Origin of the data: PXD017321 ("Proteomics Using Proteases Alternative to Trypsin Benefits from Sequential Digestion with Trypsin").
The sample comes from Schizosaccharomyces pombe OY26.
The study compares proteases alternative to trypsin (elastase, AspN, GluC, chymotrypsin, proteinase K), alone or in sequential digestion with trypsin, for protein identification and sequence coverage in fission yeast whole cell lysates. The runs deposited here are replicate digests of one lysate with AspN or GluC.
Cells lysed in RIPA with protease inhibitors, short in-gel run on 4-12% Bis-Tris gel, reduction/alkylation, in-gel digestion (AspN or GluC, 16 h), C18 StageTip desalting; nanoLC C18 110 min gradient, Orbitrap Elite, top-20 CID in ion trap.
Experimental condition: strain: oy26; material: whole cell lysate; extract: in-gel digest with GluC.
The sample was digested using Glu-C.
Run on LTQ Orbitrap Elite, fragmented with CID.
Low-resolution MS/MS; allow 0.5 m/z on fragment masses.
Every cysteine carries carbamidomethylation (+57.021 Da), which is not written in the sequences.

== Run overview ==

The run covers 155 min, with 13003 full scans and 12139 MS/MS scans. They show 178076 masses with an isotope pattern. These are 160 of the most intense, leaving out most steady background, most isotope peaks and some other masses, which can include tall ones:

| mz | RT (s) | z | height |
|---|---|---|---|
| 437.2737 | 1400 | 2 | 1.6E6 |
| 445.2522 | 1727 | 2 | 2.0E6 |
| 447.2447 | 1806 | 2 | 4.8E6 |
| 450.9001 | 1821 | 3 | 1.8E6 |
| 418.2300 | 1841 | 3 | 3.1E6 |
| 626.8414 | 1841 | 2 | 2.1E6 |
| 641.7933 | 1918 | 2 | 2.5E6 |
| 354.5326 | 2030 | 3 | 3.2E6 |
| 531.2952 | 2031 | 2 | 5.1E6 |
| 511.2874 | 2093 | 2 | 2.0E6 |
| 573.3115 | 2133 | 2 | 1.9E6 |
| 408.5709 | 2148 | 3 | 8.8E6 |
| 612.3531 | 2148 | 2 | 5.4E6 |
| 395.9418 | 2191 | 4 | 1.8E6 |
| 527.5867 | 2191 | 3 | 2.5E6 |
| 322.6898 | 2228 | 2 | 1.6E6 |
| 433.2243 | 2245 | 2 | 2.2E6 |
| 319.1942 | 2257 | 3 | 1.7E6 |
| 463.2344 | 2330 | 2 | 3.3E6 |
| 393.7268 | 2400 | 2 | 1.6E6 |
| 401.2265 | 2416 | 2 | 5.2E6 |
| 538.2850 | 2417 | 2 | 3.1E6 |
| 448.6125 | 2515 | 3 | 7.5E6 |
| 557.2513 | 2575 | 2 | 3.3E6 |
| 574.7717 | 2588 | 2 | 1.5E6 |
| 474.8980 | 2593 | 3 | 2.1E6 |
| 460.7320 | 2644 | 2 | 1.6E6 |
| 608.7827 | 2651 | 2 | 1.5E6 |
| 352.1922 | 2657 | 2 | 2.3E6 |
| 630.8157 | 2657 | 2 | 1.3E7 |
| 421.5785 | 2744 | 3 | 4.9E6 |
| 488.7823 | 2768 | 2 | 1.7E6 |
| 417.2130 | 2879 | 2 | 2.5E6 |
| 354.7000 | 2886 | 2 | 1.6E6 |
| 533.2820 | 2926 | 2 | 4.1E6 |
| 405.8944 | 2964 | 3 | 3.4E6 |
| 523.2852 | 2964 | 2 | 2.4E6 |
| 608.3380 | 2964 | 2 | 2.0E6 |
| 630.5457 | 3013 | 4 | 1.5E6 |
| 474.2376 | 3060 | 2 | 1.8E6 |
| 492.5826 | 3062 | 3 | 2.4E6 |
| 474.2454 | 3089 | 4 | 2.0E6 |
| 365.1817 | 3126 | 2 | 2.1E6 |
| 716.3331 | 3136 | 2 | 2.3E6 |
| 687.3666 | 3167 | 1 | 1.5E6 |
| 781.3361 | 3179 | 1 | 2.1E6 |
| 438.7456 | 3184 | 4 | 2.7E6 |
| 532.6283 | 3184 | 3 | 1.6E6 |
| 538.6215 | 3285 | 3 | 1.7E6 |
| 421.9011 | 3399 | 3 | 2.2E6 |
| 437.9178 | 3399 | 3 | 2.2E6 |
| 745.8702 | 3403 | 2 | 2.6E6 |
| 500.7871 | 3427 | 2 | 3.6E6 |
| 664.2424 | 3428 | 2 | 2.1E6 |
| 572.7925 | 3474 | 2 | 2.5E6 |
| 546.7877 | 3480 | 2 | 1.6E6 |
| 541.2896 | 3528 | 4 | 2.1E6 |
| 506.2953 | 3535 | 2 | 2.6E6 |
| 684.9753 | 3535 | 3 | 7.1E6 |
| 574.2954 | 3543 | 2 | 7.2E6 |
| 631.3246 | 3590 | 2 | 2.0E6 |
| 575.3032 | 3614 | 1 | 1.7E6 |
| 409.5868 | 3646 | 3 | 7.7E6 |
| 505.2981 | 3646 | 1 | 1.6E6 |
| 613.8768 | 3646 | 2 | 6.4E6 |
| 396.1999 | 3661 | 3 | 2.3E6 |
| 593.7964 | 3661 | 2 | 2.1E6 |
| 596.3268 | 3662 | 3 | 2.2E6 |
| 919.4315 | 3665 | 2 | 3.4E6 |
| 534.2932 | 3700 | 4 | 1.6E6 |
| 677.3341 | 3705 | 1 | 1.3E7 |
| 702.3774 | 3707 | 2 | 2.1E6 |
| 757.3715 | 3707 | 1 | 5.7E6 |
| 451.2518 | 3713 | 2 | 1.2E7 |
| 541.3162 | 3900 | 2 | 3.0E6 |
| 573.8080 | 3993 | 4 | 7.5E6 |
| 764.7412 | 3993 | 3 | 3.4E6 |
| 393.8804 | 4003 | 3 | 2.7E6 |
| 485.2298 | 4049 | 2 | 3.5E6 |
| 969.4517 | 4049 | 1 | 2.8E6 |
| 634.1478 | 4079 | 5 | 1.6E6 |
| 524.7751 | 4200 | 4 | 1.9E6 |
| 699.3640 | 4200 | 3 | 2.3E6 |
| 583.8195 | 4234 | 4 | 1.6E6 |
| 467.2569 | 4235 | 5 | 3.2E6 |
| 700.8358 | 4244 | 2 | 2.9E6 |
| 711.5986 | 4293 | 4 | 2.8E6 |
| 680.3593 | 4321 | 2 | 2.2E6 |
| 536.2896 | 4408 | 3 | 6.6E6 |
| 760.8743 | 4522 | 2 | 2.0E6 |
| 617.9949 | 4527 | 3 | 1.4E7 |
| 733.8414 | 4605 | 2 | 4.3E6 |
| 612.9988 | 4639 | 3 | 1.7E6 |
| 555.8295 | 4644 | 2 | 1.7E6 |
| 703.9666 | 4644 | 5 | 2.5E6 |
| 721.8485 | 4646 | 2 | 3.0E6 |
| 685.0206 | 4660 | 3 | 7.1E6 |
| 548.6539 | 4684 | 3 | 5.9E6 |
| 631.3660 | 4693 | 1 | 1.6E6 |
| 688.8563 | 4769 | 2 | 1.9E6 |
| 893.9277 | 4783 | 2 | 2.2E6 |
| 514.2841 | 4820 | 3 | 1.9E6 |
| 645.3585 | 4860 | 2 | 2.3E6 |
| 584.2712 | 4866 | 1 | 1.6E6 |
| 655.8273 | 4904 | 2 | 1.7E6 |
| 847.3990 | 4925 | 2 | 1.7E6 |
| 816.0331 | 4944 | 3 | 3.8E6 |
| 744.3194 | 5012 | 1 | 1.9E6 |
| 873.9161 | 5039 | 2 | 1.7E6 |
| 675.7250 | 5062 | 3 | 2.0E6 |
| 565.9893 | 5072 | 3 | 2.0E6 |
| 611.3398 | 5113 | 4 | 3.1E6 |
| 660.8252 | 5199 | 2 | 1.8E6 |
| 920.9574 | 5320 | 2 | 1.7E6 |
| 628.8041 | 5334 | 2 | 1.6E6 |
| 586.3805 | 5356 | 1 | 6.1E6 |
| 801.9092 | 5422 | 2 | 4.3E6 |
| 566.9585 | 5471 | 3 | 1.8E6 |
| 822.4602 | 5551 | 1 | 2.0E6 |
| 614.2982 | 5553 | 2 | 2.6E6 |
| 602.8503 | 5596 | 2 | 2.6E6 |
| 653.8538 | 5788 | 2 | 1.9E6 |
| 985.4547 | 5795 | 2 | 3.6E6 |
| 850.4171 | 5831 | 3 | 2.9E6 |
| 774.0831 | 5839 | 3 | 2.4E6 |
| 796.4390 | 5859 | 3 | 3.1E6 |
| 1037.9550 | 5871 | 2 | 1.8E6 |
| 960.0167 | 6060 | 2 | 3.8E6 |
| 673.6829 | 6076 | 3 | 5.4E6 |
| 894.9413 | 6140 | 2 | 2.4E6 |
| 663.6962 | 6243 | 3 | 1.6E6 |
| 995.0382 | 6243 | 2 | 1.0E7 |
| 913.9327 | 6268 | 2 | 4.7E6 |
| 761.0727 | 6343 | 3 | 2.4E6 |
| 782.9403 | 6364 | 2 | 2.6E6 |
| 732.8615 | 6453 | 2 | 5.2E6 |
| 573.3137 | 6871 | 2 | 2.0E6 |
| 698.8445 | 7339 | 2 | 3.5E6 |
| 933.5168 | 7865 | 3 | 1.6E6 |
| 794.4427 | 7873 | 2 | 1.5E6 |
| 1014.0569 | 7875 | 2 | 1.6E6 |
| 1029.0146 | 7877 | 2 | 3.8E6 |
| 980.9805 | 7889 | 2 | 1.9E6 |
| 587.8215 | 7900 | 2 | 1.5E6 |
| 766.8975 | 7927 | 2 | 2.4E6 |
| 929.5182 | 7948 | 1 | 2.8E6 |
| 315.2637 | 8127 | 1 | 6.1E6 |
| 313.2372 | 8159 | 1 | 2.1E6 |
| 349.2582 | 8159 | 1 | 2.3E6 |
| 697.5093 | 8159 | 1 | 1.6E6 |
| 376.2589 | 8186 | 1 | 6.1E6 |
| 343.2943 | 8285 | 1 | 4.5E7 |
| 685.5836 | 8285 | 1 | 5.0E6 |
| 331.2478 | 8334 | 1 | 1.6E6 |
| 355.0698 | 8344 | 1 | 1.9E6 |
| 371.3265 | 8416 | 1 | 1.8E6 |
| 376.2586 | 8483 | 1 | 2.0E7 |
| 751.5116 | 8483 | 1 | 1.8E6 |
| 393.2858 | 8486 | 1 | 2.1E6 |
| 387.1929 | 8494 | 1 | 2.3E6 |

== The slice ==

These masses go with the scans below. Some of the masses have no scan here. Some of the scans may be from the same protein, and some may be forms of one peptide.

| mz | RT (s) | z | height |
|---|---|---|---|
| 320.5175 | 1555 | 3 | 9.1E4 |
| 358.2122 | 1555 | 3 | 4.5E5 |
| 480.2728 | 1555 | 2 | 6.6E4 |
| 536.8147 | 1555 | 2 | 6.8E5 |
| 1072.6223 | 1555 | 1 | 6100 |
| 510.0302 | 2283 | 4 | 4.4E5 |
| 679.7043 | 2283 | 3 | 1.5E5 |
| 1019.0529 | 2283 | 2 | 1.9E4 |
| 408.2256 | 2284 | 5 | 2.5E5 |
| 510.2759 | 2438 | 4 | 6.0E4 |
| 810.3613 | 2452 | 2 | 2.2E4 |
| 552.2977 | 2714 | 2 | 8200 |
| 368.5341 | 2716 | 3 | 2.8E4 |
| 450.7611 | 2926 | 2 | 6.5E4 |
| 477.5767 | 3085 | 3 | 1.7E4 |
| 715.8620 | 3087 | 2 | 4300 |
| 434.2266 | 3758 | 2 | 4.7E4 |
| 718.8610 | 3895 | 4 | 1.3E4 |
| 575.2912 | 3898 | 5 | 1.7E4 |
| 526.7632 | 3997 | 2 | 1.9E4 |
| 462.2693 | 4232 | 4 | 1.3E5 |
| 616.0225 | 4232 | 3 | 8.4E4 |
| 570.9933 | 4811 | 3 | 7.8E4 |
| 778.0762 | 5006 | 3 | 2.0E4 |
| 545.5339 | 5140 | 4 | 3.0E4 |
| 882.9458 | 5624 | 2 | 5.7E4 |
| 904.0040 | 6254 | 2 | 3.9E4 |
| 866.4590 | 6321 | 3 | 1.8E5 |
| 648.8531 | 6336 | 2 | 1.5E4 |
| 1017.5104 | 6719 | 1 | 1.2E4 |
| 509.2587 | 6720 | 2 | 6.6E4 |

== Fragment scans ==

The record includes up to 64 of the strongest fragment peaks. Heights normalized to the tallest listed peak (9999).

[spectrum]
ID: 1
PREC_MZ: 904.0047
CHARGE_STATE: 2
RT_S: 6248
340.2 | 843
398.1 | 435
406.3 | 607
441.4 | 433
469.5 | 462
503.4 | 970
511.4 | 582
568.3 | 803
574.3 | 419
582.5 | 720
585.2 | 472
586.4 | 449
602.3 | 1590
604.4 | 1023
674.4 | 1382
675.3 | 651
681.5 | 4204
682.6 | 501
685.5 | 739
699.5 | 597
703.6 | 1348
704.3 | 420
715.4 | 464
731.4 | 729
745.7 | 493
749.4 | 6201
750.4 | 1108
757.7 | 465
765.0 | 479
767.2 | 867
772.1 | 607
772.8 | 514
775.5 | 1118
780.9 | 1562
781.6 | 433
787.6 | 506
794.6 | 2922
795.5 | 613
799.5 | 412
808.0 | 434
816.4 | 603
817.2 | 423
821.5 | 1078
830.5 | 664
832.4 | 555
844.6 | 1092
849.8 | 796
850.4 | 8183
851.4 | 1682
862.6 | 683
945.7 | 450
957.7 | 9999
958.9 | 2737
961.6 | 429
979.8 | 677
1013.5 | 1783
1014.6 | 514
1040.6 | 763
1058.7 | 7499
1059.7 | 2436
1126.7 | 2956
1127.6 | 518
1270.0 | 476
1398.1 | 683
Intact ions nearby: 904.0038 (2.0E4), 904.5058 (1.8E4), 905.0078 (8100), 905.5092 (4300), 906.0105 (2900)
Assignment: IGIKGLVLYTPNQYVE [0.99]
Identified fragments:
| m/z | ion |
|---|---|
| 441.4 | a(5) |
| 469.5 | b(5) |
| 582.5 | b(6) |
| 681.5 | b(7) |
| 682.6 | b(7) isotope |
| 731.4 | y(6)-H2O |
| 749.4 | y(6) |
| 750.4 | y(6) isotope |
| 780.9 | b(14) 2+ |
| 794.6 | b(8) |
| 795.5 | b(8) isotope |
| 832.4 | y(7)-H2O |
| 850.4 | y(7) |
| 851.4 | y(7) isotope |
| 957.7 | b(9) |
| 958.9 | b(9) isotope |
| 1013.5 | y(8) |
| 1014.6 | y(8) isotope |
| 1040.6 | b(10)-H2O |
| 1058.7 | b(10) |
| 1059.7 | b(10) isotope |
| 1126.7 | y(9) |
| 1127.6 | y(9) isotope |

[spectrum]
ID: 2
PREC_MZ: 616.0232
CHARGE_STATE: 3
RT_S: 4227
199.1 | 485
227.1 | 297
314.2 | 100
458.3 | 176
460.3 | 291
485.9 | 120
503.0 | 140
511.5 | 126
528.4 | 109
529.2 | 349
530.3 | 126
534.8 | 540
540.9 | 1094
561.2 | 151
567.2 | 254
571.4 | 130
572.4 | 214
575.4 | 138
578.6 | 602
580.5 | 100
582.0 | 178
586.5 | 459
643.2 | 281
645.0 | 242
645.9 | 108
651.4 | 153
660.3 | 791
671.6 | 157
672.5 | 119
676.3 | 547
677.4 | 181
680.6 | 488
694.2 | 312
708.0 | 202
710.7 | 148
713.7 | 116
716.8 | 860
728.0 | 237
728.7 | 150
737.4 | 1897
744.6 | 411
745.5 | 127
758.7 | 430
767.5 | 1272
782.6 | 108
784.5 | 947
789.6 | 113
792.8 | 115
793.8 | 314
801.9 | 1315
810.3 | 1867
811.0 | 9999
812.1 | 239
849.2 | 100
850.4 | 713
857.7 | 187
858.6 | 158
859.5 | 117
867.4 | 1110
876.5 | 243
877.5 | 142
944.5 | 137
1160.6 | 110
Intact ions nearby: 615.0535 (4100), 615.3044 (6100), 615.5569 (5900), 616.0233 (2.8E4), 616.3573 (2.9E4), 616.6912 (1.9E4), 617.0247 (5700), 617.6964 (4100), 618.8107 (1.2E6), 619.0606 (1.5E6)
Assignment: LLSTLDAKKSLTDKALE [0.99]
Identified fragments:
| m/z | ion |
|---|---|
| 199.1 | a(2) |
| 227.1 | b(2) |
| 460.3 | y(4) |
| 540.9 | y(15) 3+ |
| 578.6 | y(16) 3+ |
| 643.2 | b(6) |
| 676.3 | y(6) |
| 677.4 | y(6) isotope |
| 694.2 | b(13) 2+ |
| 716.8 | y(13) 2+ |
| 784.5 | b(15)-H2O 2+ |
| 793.8 | b(15) 2+ |
| 801.9 | y(15)-NH3 2+ or y(15)-H2O 2+ |
| 810.3 | y(15) 2+ |
| 867.4 | y(16) 2+ |
| 876.5 | y(8) |
| 877.5 | y(8) isotope |

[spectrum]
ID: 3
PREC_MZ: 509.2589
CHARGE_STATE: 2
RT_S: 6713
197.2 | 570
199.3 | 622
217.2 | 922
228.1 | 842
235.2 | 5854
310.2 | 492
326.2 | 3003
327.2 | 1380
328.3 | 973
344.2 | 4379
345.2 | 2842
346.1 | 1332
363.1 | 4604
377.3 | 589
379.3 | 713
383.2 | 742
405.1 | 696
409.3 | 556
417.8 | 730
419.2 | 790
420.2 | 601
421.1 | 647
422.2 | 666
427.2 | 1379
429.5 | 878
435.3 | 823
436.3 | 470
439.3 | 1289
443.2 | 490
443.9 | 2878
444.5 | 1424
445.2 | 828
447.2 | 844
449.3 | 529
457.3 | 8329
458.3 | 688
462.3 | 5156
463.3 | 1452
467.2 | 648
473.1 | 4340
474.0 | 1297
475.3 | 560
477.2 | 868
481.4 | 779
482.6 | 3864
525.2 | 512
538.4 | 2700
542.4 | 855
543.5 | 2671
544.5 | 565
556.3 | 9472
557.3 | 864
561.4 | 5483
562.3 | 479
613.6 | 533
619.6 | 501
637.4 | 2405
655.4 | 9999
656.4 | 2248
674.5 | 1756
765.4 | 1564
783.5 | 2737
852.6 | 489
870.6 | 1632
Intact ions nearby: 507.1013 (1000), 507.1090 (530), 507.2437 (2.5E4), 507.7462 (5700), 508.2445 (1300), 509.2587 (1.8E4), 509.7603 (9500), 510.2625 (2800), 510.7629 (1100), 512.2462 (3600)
Assignment: (+42.01)-ATELVVQSE [0.99]
Identified fragments:
| m/z | ion |
|---|---|
| 197.2 | b(2)-H2O |
| 217.2 | y(2)-H2O |
| 235.2 | y(2) |
| 326.2 | b(3)-H2O |
| 344.2 | b(3) |
| 363.1 | y(3) |
| 439.3 | b(4)-H2O |
| 457.3 | b(4) |
| 458.3 | b(4) isotope |
| 462.3 | y(4) |
| 463.3 | y(4) isotope |
| 538.4 | b(5)-H2O |
| 556.3 | b(5) |
| 557.3 | b(5) isotope |
| 561.4 | y(5) |
| 562.3 | y(5) isotope |
| 637.4 | b(6)-H2O |
| 655.4 | b(6) |
| 674.5 | y(6) |
| 765.4 | b(7)-H2O |
| 783.5 | b(7) |
| 852.6 | b(8)-H2O |
| 870.6 | b(8) |

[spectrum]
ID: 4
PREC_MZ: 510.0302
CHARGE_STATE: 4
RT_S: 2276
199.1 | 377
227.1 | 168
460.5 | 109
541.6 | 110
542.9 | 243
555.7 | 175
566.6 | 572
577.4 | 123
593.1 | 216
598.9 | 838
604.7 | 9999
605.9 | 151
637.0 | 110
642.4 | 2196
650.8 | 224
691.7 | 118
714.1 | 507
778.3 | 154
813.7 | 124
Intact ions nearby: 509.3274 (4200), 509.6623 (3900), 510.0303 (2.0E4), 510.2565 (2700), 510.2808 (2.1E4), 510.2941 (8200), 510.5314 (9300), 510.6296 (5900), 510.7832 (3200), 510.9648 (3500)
Assignment: IINAAKGSSNSYAIKKKDE [0.90]
Identified fragments:
| m/z | ion |
|---|---|
| 199.1 | a(2) |
| 542.9 | y(15) 3+ |
| 566.6 | y(16) 3+ |
| 604.7 | y(17) 3+ |
| 714.1 | y(13) 2+ |

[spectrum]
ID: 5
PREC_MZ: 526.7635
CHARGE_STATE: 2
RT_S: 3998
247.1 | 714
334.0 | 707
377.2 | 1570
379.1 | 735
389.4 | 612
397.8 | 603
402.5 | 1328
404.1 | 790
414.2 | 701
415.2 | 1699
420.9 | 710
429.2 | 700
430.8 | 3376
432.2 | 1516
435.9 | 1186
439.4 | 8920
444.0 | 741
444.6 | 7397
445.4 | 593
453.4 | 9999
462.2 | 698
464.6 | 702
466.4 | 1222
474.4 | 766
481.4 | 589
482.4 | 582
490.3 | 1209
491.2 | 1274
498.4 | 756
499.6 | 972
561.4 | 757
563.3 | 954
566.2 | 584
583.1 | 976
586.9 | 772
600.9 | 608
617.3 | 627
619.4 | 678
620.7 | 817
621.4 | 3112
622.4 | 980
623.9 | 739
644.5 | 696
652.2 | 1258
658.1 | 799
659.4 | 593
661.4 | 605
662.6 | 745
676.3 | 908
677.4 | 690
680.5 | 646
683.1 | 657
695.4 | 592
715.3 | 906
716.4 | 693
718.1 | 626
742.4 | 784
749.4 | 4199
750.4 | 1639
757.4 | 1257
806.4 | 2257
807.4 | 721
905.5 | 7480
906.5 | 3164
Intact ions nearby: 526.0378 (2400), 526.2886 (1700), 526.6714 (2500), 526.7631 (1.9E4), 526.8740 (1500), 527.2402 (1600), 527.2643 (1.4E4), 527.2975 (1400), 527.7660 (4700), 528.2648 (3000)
Assignment: GYRIMQGVE [0.99]
Identified fragments:
| m/z | ion |
|---|---|
| 247.1 | y(2) |
| 377.2 | b(3) |
| 414.2 | y(4)-H2O |
| 415.2 | y(4)-NH3 |
| 432.2 | y(4) |
| 453.4 | b(8) 2+ |
| 490.3 | b(4) |
| 563.3 | y(5) |
| 621.4 | b(5) |
| 622.4 | b(5) isotope |
| 659.4 | y(6)-NH3 |
| 676.3 | y(6) |
| 749.4 | b(6) |
| 750.4 | b(6) isotope |
| 806.4 | b(7) |
| 807.4 | b(7) isotope |
| 905.5 | b(8) |
| 906.5 | b(8) isotope |

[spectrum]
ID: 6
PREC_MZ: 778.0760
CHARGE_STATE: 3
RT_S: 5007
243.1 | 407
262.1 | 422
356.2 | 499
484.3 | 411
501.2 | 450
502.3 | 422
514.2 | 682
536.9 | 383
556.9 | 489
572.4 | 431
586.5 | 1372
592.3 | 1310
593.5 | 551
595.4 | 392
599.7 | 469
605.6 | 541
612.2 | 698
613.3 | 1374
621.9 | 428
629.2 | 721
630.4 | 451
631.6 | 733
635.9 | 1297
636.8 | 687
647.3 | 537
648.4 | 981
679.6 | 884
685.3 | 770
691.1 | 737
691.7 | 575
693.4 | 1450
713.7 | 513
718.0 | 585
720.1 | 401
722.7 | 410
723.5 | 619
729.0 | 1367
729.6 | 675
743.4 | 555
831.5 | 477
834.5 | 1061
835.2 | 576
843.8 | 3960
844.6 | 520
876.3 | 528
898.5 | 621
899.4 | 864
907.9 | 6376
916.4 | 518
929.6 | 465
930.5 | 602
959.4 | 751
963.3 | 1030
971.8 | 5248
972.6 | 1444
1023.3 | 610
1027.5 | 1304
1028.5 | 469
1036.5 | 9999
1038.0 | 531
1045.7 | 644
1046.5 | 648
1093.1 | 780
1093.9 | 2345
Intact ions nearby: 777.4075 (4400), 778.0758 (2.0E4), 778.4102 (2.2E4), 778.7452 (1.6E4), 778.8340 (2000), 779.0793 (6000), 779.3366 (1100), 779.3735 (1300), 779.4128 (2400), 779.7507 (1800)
Assignment: LEVIHPAAKLVVDATQQQENE [0.99]
Identified fragments:
| m/z | ion |
|---|---|
| 243.1 | b(2) |
| 262.1 | y(2) |
| 501.2 | y(4)-H2O |
| 536.9 | b(10) 2+ |
| 586.5 | b(11) 2+ |
| 592.3 | b(5) |
| 635.9 | b(12) 2+ |
| 647.3 | y(5) |
| 648.4 | b(18) 3+ |
| 693.4 | b(13) 2+ |
| 729.0 | b(14) 2+ |
| 831.5 | b(8) |
| 834.5 | b(16)-H2O 2+ |
| 843.8 | b(16) 2+ |
| 876.3 | y(7) |
| 907.9 | b(17) 2+ |
| 971.8 | b(18) 2+ |
| 1027.5 | b(19)-H2O 2+ or b(19)-NH3 2+ |
| 1036.5 | b(19) 2+ |
| 1045.7 | y(19) 2+ |
| 1093.1 | b(20) 2+ |

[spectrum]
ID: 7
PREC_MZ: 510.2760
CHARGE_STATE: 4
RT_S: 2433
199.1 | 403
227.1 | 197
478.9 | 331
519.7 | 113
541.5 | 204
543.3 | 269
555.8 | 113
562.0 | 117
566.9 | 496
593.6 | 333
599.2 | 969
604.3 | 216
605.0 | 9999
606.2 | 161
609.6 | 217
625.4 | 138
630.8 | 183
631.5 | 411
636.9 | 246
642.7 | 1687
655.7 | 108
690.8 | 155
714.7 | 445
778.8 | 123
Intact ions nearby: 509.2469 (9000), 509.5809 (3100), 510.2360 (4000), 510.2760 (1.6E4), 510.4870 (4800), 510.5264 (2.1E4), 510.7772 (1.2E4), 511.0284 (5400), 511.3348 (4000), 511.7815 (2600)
Assignment: IINAAKGSSN(+0.98)SYAIKKKDE [0.80]; else IIN(+0.98)AAKGSSNSYAIKKKDE [0.10]
These differ only in where the modification sits.
Identified fragments (best match):
| m/z | ion |
|---|---|
| 199.1 | a(2) |
| 541.5 | y(9) 2+ |
| 543.3 | y(15) 3+ |
| 566.9 | y(16) 3+ |
| 599.2 | y(10) 2+ or y(17)-NH3 3+ |
| 604.3 | b(12) 2+ |
| 642.7 | y(11) 2+ or y(18) 3+ |
| 714.7 | y(13) 2+ |

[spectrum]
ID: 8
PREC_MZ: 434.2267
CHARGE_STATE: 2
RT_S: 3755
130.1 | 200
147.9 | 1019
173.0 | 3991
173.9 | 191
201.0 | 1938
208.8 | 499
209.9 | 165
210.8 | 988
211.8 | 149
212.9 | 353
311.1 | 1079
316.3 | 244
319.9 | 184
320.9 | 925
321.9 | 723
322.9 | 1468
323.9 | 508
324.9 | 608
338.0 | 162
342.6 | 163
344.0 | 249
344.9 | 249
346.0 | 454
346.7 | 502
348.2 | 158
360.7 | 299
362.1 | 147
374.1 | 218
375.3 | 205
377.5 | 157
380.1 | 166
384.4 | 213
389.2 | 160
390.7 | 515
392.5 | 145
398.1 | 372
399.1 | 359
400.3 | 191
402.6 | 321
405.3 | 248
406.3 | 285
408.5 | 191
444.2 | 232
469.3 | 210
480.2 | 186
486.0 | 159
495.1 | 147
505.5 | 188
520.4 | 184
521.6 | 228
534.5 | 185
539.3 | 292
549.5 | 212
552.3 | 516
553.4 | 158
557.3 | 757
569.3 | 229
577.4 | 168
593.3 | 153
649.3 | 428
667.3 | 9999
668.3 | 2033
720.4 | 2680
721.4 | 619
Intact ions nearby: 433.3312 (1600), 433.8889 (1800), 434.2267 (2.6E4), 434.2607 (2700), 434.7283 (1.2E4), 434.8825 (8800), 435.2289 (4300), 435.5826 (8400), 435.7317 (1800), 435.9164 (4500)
Assignment: SLDKLYE [0.90]
Identified fragments:
| m/z | ion |
|---|---|
| 130.1 | y(1)-H2O |
| 147.9 | y(1) |
| 173.0 | a(2) |
| 201.0 | b(2) |
| 311.1 | y(2) |
| 316.3 | b(3) |
| 390.7 | y(6) 2+ |
| 406.3 | y(3)-H2O |
| 444.2 | b(4) |
| 539.3 | b(5)-H2O |
| 552.3 | y(4) |
| 553.4 | y(4) isotope |
| 557.3 | b(5) |
| 649.3 | y(5)-H2O |
| 667.3 | y(5) |
| 668.3 | y(5) isotope |
| 720.4 | b(6) |
| 721.4 | b(6) isotope |

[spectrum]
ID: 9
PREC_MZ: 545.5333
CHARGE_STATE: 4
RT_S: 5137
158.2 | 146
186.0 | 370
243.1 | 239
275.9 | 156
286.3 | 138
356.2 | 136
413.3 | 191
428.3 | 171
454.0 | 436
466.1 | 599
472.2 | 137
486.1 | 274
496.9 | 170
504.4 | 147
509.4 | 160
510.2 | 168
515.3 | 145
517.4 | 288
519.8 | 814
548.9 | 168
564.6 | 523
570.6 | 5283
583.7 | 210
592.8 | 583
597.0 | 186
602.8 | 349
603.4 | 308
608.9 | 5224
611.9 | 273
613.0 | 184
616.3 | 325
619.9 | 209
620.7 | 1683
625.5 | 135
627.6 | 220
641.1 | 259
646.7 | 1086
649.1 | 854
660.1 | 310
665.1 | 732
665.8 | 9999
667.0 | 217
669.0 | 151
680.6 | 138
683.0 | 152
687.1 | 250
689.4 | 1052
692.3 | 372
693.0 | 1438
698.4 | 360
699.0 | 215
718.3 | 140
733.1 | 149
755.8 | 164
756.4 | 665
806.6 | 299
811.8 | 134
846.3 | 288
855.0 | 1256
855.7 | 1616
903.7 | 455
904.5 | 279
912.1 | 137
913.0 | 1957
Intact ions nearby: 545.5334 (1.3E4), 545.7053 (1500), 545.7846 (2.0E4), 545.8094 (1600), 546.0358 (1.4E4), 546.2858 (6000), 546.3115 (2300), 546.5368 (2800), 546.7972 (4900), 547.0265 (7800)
Assignment: NAGLDPTDVISKLYAAHHKE [0.99]
Identified fragments:
| m/z | ion |
|---|---|
| 186.0 | b(2) |
| 243.1 | b(3) |
| 570.6 | y(15) 3+ |
| 608.9 | y(16) 3+ |
| 646.7 | y(17) 3+ |
| 649.1 | y(11) 2+ |
| 665.8 | y(18) 3+ |
| 689.4 | y(12)-H2O 2+ or y(19) 3+ |
| 692.3 | y(6) |
| 698.4 | y(12) 2+ |
| 855.0 | y(15) 2+ |

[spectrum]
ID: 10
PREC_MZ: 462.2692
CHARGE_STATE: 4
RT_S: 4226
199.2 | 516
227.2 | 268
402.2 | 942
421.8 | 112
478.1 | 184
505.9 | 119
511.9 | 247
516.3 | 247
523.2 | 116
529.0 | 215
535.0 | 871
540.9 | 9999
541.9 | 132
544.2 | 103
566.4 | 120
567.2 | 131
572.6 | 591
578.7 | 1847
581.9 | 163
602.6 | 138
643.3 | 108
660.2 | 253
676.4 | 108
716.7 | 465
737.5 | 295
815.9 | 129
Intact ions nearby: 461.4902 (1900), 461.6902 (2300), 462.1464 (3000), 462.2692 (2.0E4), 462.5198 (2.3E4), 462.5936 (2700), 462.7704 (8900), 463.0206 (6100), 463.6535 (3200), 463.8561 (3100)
The same neutral mass as scan 2, at another charge and at about the same time. Shared peaks include scan 2's b(2), y(13) 2+, y(15) 3+ and y(16) 3+.
Assignment: LLSTLDAKKSLTDKALE [0.99]
Identified fragments:
| m/z | ion |
|---|---|
| 199.2 | a(2) |
| 227.2 | b(2) |
| 402.2 | y(11) 3+ |
| 511.9 | y(14) 3+ |
| 535.0 | y(15)-H2O 3+ or y(15)-NH3 3+ |
| 540.9 | y(15) 3+ |
| 578.7 | y(16) 3+ |
| 660.2 | y(12) 2+ |
| 716.7 | y(13) 2+ |

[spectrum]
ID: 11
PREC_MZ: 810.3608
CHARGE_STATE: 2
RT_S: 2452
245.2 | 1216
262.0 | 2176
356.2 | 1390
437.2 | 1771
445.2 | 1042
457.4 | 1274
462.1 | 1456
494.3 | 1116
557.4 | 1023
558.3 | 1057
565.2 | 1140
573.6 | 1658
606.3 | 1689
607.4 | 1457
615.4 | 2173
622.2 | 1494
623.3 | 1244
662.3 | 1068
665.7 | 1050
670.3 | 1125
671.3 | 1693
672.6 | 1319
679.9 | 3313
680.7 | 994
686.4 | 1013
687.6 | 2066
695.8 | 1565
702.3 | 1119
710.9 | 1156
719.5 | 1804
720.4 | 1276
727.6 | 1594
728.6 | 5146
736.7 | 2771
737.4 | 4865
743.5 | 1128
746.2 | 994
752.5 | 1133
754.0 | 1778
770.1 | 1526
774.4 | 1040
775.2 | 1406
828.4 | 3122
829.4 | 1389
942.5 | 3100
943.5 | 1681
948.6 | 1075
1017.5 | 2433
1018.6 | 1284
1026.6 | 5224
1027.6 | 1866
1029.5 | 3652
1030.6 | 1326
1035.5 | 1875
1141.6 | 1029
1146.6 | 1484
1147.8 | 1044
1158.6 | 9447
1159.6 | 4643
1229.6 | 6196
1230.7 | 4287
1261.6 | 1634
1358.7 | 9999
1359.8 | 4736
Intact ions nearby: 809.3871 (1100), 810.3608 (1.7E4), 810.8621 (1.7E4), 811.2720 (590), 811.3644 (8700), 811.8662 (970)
Assignment: VIEDQSRNSEAENE [0.99]
Identified fragments:
| m/z | ion |
|---|---|
| 262.0 | y(2) |
| 445.2 | y(4)-NH3 |
| 457.4 | b(4) |
| 462.1 | y(4) |
| 557.4 | a(5) |
| 615.4 | b(11) 2+ |
| 679.9 | b(12) 2+ |
| 828.4 | b(7) |
| 829.4 | b(7) isotope |
| 942.5 | b(8) |
| 943.5 | b(8) isotope |
| 948.6 | y(8) |
| 1017.5 | y(9)-H2O |
| 1018.6 | y(9)-H2O isotope |
| 1029.5 | b(9) |
| 1030.6 | b(9) isotope |
| 1035.5 | y(9) |
| 1141.6 | b(10)-NH3 |
| 1158.6 | b(10) |
| 1159.6 | b(10) isotope |
| 1229.6 | b(11) |
| 1230.7 | b(11) isotope |
| 1261.6 | y(11)-NH3 |
| 1358.7 | b(12) |
| 1359.8 | b(12) isotope |

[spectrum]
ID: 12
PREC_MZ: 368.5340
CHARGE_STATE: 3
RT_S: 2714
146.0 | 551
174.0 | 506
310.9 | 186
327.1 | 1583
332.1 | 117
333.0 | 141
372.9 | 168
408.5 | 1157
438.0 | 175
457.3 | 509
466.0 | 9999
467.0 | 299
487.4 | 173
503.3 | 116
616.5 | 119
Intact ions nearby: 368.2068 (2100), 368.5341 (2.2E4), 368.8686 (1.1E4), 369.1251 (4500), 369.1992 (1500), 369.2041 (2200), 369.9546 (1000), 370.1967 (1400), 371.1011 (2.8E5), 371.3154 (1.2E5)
Assignment: (+42.01)-MDAKIKRAE [0.98]
Identified fragments:
| m/z | ion |
|---|---|
| 146.0 | a(1) |
| 174.0 | b(1) |
| 408.5 | y(7) 2+ |
| 466.0 | y(8) 2+ |
| 503.3 | y(4) |
| 616.5 | y(5) |

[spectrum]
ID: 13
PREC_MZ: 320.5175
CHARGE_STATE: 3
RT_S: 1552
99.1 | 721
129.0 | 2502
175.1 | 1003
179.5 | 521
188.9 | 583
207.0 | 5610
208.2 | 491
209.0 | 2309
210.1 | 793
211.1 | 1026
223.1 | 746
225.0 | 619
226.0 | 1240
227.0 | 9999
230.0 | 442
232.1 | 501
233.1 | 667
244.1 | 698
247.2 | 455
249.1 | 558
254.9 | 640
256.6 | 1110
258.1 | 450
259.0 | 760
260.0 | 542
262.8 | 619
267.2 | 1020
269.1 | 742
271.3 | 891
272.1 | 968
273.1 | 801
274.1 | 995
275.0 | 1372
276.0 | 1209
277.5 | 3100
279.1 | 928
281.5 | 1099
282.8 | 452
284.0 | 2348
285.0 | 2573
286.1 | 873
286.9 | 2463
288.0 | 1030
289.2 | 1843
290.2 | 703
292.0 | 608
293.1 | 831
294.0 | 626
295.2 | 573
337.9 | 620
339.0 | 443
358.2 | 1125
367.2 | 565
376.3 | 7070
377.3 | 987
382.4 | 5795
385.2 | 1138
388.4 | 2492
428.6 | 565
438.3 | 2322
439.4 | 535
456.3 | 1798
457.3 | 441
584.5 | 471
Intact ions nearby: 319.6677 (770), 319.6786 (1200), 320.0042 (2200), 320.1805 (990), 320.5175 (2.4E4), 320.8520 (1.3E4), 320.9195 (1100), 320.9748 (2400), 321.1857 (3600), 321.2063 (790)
Assignment: ERVAKSNR [0.99]
Identified fragments:
| m/z | ion |
|---|---|
| 175.1 | y(1) |
| 258.1 | a(2) |
| 269.1 | b(2)-NH3 |
| 272.1 | y(2)-NH3 |
| 277.5 | y(7) 3+ |
| 289.2 | y(2) |
| 337.9 | y(6) 2+ |
| 358.2 | y(3)-H2O |
| 367.2 | b(3)-H2O |
| 376.3 | y(3) |
| 377.3 | y(3) isotope |
| 385.2 | b(3) |
| 438.3 | b(4)-H2O |
| 439.4 | b(4)-H2O isotope |
| 456.3 | b(4) |
| 457.3 | b(4) isotope |

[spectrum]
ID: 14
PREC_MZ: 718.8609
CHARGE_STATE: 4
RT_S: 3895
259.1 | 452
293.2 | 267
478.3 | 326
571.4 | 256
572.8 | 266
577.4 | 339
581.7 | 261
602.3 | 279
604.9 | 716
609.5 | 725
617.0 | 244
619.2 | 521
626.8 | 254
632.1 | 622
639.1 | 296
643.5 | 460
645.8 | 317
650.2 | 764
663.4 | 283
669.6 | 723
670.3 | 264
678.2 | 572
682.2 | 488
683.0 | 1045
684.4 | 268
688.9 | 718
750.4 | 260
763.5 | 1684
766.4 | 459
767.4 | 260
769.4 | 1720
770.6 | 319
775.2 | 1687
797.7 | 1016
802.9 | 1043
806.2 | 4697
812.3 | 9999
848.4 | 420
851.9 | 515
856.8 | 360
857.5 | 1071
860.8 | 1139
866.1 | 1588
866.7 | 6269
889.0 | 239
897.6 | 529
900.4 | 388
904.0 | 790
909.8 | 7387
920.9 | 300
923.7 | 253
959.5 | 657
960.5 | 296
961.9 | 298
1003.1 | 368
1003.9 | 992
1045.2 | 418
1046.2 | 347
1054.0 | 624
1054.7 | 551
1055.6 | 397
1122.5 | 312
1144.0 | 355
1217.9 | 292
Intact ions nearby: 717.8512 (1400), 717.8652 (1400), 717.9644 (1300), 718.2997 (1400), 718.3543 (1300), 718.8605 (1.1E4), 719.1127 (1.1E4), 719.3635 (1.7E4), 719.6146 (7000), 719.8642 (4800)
Assignment: IAKKTNLVNDLDNRHCLTPTQYEE [0.99]
Identified fragments:
| m/z | ion |
|---|---|
| 259.1 | y(2)-H2O |
| 766.4 | y(6) |
| 767.4 | y(6) isotope |
| 769.4 | b(7) |
| 770.6 | b(7) isotope |
| 866.1 | b(22) 3+ |
| 866.7 | b(15) 2+ |
| 1003.1 | y(16) 2+ |
| 1003.9 | b(17) 2+ |
| 1054.0 | b(18) 2+ |
| 1122.5 | y(9)-H2O |

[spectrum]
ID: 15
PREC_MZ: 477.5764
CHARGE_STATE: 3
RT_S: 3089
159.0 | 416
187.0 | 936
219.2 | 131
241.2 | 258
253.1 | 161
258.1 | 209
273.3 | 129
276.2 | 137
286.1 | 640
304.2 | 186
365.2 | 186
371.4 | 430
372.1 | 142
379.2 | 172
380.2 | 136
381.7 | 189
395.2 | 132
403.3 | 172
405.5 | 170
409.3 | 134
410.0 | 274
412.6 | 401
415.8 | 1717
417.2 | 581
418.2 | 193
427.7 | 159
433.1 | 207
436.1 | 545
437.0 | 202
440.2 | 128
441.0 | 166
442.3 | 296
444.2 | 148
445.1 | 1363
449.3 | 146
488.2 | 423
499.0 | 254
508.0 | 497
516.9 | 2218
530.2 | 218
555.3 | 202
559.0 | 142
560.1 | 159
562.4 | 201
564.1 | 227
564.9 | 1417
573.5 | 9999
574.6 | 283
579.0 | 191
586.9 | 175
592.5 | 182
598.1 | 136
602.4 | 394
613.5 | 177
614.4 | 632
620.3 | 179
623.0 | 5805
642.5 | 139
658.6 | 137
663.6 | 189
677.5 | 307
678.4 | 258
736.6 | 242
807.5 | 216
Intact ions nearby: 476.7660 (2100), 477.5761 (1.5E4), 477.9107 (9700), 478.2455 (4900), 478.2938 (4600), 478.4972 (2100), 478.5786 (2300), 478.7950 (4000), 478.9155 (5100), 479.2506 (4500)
Assignment: DAVIRNCNAIRE [0.99]
Identified fragments:
| m/z | ion |
|---|---|
| 159.0 | a(2) |
| 187.0 | b(2) |
| 258.1 | a(3) |
| 417.2 | y(3) |
| 418.2 | y(3) isotope |
| 488.2 | y(4) |
| 516.9 | y(8) 2+ |
| 555.3 | b(5) |
| 573.5 | y(9) 2+ |
| 602.4 | y(5) |
| 623.0 | y(10) 2+ |

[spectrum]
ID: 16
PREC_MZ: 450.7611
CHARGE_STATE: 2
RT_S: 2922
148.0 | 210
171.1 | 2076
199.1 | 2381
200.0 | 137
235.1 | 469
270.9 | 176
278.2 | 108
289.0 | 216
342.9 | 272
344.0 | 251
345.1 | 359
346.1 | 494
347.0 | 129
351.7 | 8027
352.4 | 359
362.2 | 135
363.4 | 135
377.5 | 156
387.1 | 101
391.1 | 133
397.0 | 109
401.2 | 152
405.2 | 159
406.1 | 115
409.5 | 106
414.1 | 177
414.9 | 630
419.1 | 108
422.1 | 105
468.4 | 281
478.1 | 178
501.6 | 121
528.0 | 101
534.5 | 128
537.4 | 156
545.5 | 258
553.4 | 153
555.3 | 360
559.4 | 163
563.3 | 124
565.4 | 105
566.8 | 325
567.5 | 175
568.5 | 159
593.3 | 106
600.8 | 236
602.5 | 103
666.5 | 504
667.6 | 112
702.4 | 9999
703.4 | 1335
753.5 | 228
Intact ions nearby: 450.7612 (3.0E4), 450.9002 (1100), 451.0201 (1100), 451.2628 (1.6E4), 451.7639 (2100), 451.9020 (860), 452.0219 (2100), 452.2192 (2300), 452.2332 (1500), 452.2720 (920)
Assignment: VVPRTISE [0.99]
Identified fragments:
| m/z | ion |
|---|---|
| 148.0 | y(1) |
| 171.1 | a(2) |
| 199.1 | b(2) |
| 235.1 | y(2) |
| 351.7 | y(6) 2+ |
| 666.5 | b(6) |
| 667.6 | b(6) isotope |
| 702.4 | y(6) |
| 703.4 | y(6) isotope |
| 753.5 | b(7) |

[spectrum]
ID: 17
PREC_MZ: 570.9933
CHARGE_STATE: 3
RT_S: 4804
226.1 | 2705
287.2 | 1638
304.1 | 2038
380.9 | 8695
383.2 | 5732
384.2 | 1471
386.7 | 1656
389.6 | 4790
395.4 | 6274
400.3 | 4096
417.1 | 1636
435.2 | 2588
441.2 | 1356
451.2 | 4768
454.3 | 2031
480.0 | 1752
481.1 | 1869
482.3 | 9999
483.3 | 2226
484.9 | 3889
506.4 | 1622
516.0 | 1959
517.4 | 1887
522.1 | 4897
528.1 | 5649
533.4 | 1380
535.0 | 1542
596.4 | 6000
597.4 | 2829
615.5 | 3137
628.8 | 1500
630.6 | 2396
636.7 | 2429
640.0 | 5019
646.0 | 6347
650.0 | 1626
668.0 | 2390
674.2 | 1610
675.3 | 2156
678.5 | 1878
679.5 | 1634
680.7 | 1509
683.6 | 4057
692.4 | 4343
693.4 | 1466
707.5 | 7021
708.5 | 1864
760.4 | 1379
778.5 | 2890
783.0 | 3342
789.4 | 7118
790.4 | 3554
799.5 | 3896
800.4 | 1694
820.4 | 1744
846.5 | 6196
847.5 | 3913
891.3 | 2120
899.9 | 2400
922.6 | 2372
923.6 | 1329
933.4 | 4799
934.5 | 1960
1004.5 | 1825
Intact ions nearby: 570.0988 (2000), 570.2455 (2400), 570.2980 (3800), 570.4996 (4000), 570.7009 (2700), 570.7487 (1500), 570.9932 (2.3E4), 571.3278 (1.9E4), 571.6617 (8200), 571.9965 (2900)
Assignment: (+42.01)-ALRVPKASGPQLFRE [0.99]
Identified fragments:
| m/z | ion |
|---|---|
| 226.1 | y(3) 2+ |
| 304.1 | y(2) |
| 383.2 | b(3) |
| 384.2 | b(3) isotope |
| 389.6 | b(7) 2+ |
| 395.4 | y(6) 2+ |
| 451.2 | y(3) |
| 454.3 | a(4) |
| 482.3 | b(4) |
| 483.3 | b(4) isotope |
| 522.1 | b(14) 3+ |
| 615.5 | y(11) 2+ |
| 675.3 | y(5)-NH3 |
| 692.4 | y(5) |
| 693.4 | y(5) isotope |
| 707.5 | b(6) |
| 708.5 | b(6) isotope |
| 778.5 | b(7) |
| 789.4 | y(6) |
| 790.4 | y(6) isotope |
| 799.5 | y(14) 2+ |
| 846.5 | y(7) |
| 847.5 | y(7) isotope |
| 922.6 | b(9) |
| 923.6 | b(9) isotope |
| 933.4 | y(8) |
| 934.5 | y(8) isotope |
| 1004.5 | y(9) |

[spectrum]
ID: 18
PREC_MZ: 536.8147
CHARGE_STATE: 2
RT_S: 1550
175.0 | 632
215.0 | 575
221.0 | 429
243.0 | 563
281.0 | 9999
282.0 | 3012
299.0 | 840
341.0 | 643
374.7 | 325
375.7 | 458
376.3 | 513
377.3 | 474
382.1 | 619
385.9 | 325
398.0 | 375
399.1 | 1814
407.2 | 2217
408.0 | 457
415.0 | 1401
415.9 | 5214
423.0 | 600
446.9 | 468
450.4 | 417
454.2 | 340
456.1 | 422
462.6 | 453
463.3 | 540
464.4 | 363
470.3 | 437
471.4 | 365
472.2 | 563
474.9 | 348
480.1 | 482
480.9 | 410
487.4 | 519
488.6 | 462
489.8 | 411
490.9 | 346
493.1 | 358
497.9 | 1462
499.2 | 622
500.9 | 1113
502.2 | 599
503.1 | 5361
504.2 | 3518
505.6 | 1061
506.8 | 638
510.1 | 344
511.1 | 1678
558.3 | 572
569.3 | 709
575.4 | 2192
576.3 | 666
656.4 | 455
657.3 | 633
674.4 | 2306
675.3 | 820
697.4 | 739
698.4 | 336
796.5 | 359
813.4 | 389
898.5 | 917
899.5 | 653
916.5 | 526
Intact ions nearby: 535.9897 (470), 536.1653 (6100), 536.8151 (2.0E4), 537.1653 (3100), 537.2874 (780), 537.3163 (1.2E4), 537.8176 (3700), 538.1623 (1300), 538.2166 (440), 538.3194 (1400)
Against scan 13, the neutral mass is about 113.08 Da heavier. The two peak together, so the shorter may have broken off the longer in the ion source. Recurring here: that scan's y(1) and y(3). Moved by the same mass: that scan's b(4) to 569.3 (b(5) here).
Assignment: LERVAKSNR [0.99]
Identified fragments:
| m/z | ion |
|---|---|
| 175.0 | y(1) |
| 215.0 | a(2) |
| 243.0 | b(2) |
| 376.3 | y(3) |
| 382.1 | b(3)-NH3 |
| 399.1 | b(3) |
| 415.9 | y(7) 2+ |
| 558.3 | y(5)-NH3 |
| 569.3 | b(5) |
| 575.4 | y(5) |
| 576.3 | y(5) isotope |
| 656.4 | y(6)-H2O |
| 657.3 | y(6)-NH3 |
| 674.4 | y(6) |
| 675.3 | y(6) isotope |
| 697.4 | b(6) |
| 698.4 | b(6) isotope |
| 813.4 | y(7)-NH3 |
| 898.5 | b(8) |
| 899.5 | b(8) isotope |

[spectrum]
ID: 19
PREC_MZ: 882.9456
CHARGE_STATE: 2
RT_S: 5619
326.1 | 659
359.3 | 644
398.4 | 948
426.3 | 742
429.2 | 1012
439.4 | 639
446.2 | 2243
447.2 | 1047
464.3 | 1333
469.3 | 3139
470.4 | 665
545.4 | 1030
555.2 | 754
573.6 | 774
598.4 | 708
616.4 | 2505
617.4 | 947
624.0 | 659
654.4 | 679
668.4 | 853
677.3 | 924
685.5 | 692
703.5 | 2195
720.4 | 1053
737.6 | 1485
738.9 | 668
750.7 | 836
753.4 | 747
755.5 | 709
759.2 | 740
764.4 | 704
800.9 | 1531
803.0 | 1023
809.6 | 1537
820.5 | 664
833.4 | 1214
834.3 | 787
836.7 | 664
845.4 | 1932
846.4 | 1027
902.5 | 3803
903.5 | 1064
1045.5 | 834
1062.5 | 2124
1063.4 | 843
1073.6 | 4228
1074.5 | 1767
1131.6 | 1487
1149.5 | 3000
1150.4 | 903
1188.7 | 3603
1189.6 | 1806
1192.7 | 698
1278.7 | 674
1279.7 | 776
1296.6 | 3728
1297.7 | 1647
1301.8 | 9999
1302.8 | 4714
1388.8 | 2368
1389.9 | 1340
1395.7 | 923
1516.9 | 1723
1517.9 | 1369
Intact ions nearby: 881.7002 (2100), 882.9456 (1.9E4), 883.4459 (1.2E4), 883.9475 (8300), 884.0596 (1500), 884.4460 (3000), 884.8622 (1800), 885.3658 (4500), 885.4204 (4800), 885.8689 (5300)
Assignment: AKVAVFSCPLDISQTE [0.99]
Identified fragments:
| m/z | ion |
|---|---|
| 359.3 | y(3)-H2O |
| 446.2 | y(4)-H2O |
| 464.3 | y(4) |
| 469.3 | b(5) |
| 470.4 | b(5) isotope |
| 598.4 | b(6)-H2O |
| 616.4 | b(6) |
| 617.4 | b(6) isotope |
| 685.5 | b(7)-H2O |
| 703.5 | b(7) |
| 809.6 | b(15) 2+ |
| 845.4 | b(8)-H2O |
| 846.4 | b(8)-H2O isotope |
| 902.5 | y(8) |
| 903.5 | y(8) isotope |
| 1045.5 | y(9)-NH3 |
| 1062.5 | y(9) |
| 1063.4 | y(9) isotope |
| 1073.6 | b(10) |
| 1074.5 | b(10) isotope |
| 1131.6 | y(10)-H2O |
| 1149.5 | y(10) |
| 1150.4 | y(10) isotope |
| 1188.7 | b(11) |
| 1189.6 | b(11) isotope |
| 1278.7 | y(11)-H2O |
| 1279.7 | y(11)-NH3 |
| 1296.6 | y(11) |
| 1297.7 | y(11) isotope |
| 1301.8 | b(12) |
| 1302.8 | b(12) isotope |
| 1388.8 | b(13) |
| 1389.9 | b(13) isotope |
| 1395.7 | y(12) |
| 1516.9 | b(14) |
| 1517.9 | b(14) isotope |

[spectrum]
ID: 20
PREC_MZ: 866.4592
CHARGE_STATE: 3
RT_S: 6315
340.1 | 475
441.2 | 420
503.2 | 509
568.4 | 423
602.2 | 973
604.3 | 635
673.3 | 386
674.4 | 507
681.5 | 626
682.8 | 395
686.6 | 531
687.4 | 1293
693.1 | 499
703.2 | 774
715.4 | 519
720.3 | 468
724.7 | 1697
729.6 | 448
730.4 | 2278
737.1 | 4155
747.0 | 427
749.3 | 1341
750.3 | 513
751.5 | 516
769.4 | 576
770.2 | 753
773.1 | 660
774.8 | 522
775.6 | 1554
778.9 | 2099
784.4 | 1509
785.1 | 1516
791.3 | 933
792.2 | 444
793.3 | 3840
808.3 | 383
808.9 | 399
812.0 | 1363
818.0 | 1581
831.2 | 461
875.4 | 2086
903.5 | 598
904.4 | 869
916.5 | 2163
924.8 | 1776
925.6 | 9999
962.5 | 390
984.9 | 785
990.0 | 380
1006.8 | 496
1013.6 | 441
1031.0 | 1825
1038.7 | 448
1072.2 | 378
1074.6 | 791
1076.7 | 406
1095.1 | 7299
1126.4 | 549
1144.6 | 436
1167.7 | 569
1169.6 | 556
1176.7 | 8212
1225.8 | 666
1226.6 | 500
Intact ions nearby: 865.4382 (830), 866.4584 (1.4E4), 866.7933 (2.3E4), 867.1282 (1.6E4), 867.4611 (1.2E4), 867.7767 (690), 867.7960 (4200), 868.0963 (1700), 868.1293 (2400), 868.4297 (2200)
Against scan 1, this peptide measures about 790.36 Da heavier. Recurring here: scan 1's y(6), y(8) and y(9).
Assignment: (+42.01)-SFDRKDIGIKGLVLYTPNQYVE [0.90]
Identified fragments:
| m/z | ion |
|---|---|
| 602.2 | b(10) 2+ |
| 687.4 | b(12) 2+ or b(18) 3+ |
| 749.3 | y(6) |
| 750.3 | y(6) isotope |
| 791.3 | b(6) |
| 792.2 | b(6) isotope |
| 793.3 | b(14) 2+ |
| 904.4 | b(7) |
| 916.5 | b(16)-NH3 2+ or b(16)-H2O 2+ |
| 924.8 | b(16) 2+ |
| 1013.6 | y(8) |
| 1031.0 | b(18) 2+ |
| 1074.6 | b(9) |
| 1095.1 | b(19) 2+ |
| 1126.4 | y(9) |

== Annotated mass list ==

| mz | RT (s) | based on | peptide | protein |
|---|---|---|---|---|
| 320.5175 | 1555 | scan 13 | ERVAKSNR | rps5 (or a close relative) |
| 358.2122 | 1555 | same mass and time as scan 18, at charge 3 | LERVAKSNR | rps5 (or a close relative) |
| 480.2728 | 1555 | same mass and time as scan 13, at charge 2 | ERVAKSNR | rps5 (or a close relative) |
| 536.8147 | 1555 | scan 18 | LERVAKSNR | rps5 (or a close relative) |
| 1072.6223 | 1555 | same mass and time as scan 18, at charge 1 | LERVAKSNR | rps5 (or a close relative) |
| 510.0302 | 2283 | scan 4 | IINAAKGSSNSYAIKKKDE | rps5 (or a close relative) |
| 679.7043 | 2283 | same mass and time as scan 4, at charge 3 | IINAAKGSSNSYAIKKKDE | rps5 (or a close relative) |
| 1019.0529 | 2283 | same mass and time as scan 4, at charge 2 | IINAAKGSSNSYAIKKKDE | rps5 (or a close relative) |
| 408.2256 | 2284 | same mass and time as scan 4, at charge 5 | IINAAKGSSNSYAIKKKDE | rps5 (or a close relative) |
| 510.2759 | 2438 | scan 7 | IINAAKGSSN(+0.98)SYAIKKKDE (site uncertain) | rps5 (or a close relative) |
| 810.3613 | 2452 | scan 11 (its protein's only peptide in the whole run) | VIEDQSRNSEAENE | mtr1 (rests on one peptide) |
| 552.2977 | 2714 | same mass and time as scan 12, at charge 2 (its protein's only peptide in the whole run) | (+42.01)-MDAKIKRAE | get4 (rests on one peptide) |
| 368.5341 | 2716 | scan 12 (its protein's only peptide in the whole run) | (+42.01)-MDAKIKRAE | get4 (rests on one peptide) |
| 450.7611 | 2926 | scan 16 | VVPRTISE | cct8 |
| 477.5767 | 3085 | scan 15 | DAVIRNCNAIRE | cct8 |
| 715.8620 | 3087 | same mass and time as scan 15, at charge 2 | DAVIRNCNAIRE | cct8 |
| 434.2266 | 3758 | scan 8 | SLDKLYE | - |
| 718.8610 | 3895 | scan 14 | IAKKTNLVNDLDNRHCLTPTQYEE | hcs1 |
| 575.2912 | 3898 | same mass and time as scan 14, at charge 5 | IAKKTNLVNDLDNRHCLTPTQYEE | hcs1 |
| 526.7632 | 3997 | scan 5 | GYRIMQGVE | cct8 |
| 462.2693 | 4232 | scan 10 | LLSTLDAKKSLTDKALE | hcs1 |
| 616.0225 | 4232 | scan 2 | LLSTLDAKKSLTDKALE | hcs1 |
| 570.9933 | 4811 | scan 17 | (+42.01)-ALRVPKASGPQLFRE | cct8 |
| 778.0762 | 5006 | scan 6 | LEVIHPAAKLVVDATQQQENE | cct8 |
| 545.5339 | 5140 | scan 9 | NAGLDPTDVISKLYAAHHKE | cct8 |
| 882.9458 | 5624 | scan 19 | AKVAVFSCPLDISQTE | cct8 |
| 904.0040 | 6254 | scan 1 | IGIKGLVLYTPNQYVE | hcs1 |
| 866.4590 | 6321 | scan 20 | (+42.01)-SFDRKDIGIKGLVLYTPNQYVE | hcs1 |
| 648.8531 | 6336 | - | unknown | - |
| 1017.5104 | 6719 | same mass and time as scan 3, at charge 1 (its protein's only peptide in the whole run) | (+42.01)-ATELVVQSE | rps1101 (rests on one peptide) |
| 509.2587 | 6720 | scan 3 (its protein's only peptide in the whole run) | (+42.01)-ATELVVQSE | rps1101 (rests on one peptide) |

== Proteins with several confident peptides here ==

- Scans 1, 2, 10, 14 and 20: 4 peptides of Hydroxymethylglutaryl-CoA synthase (hcs1, P54874). These scans cover residues 2-23, 284-300 and 379-402 of its 447 residues.
- Scans 4, 7, 13 and 18: 3 peptides of Small ribosomal subunit protein uS7A (rps5, O14277). These scans cover residues 176-203 of its 203 residues. Each could also come from a close relative.
- Scans 5, 6, 9, 15, 16, 17 and 19: 7 peptides of Probable T-complex protein 1 subunit theta (cct8, P78921). These scans cover residues 2-37, 75-95, 237-252 and 447-474 of its 546 residues.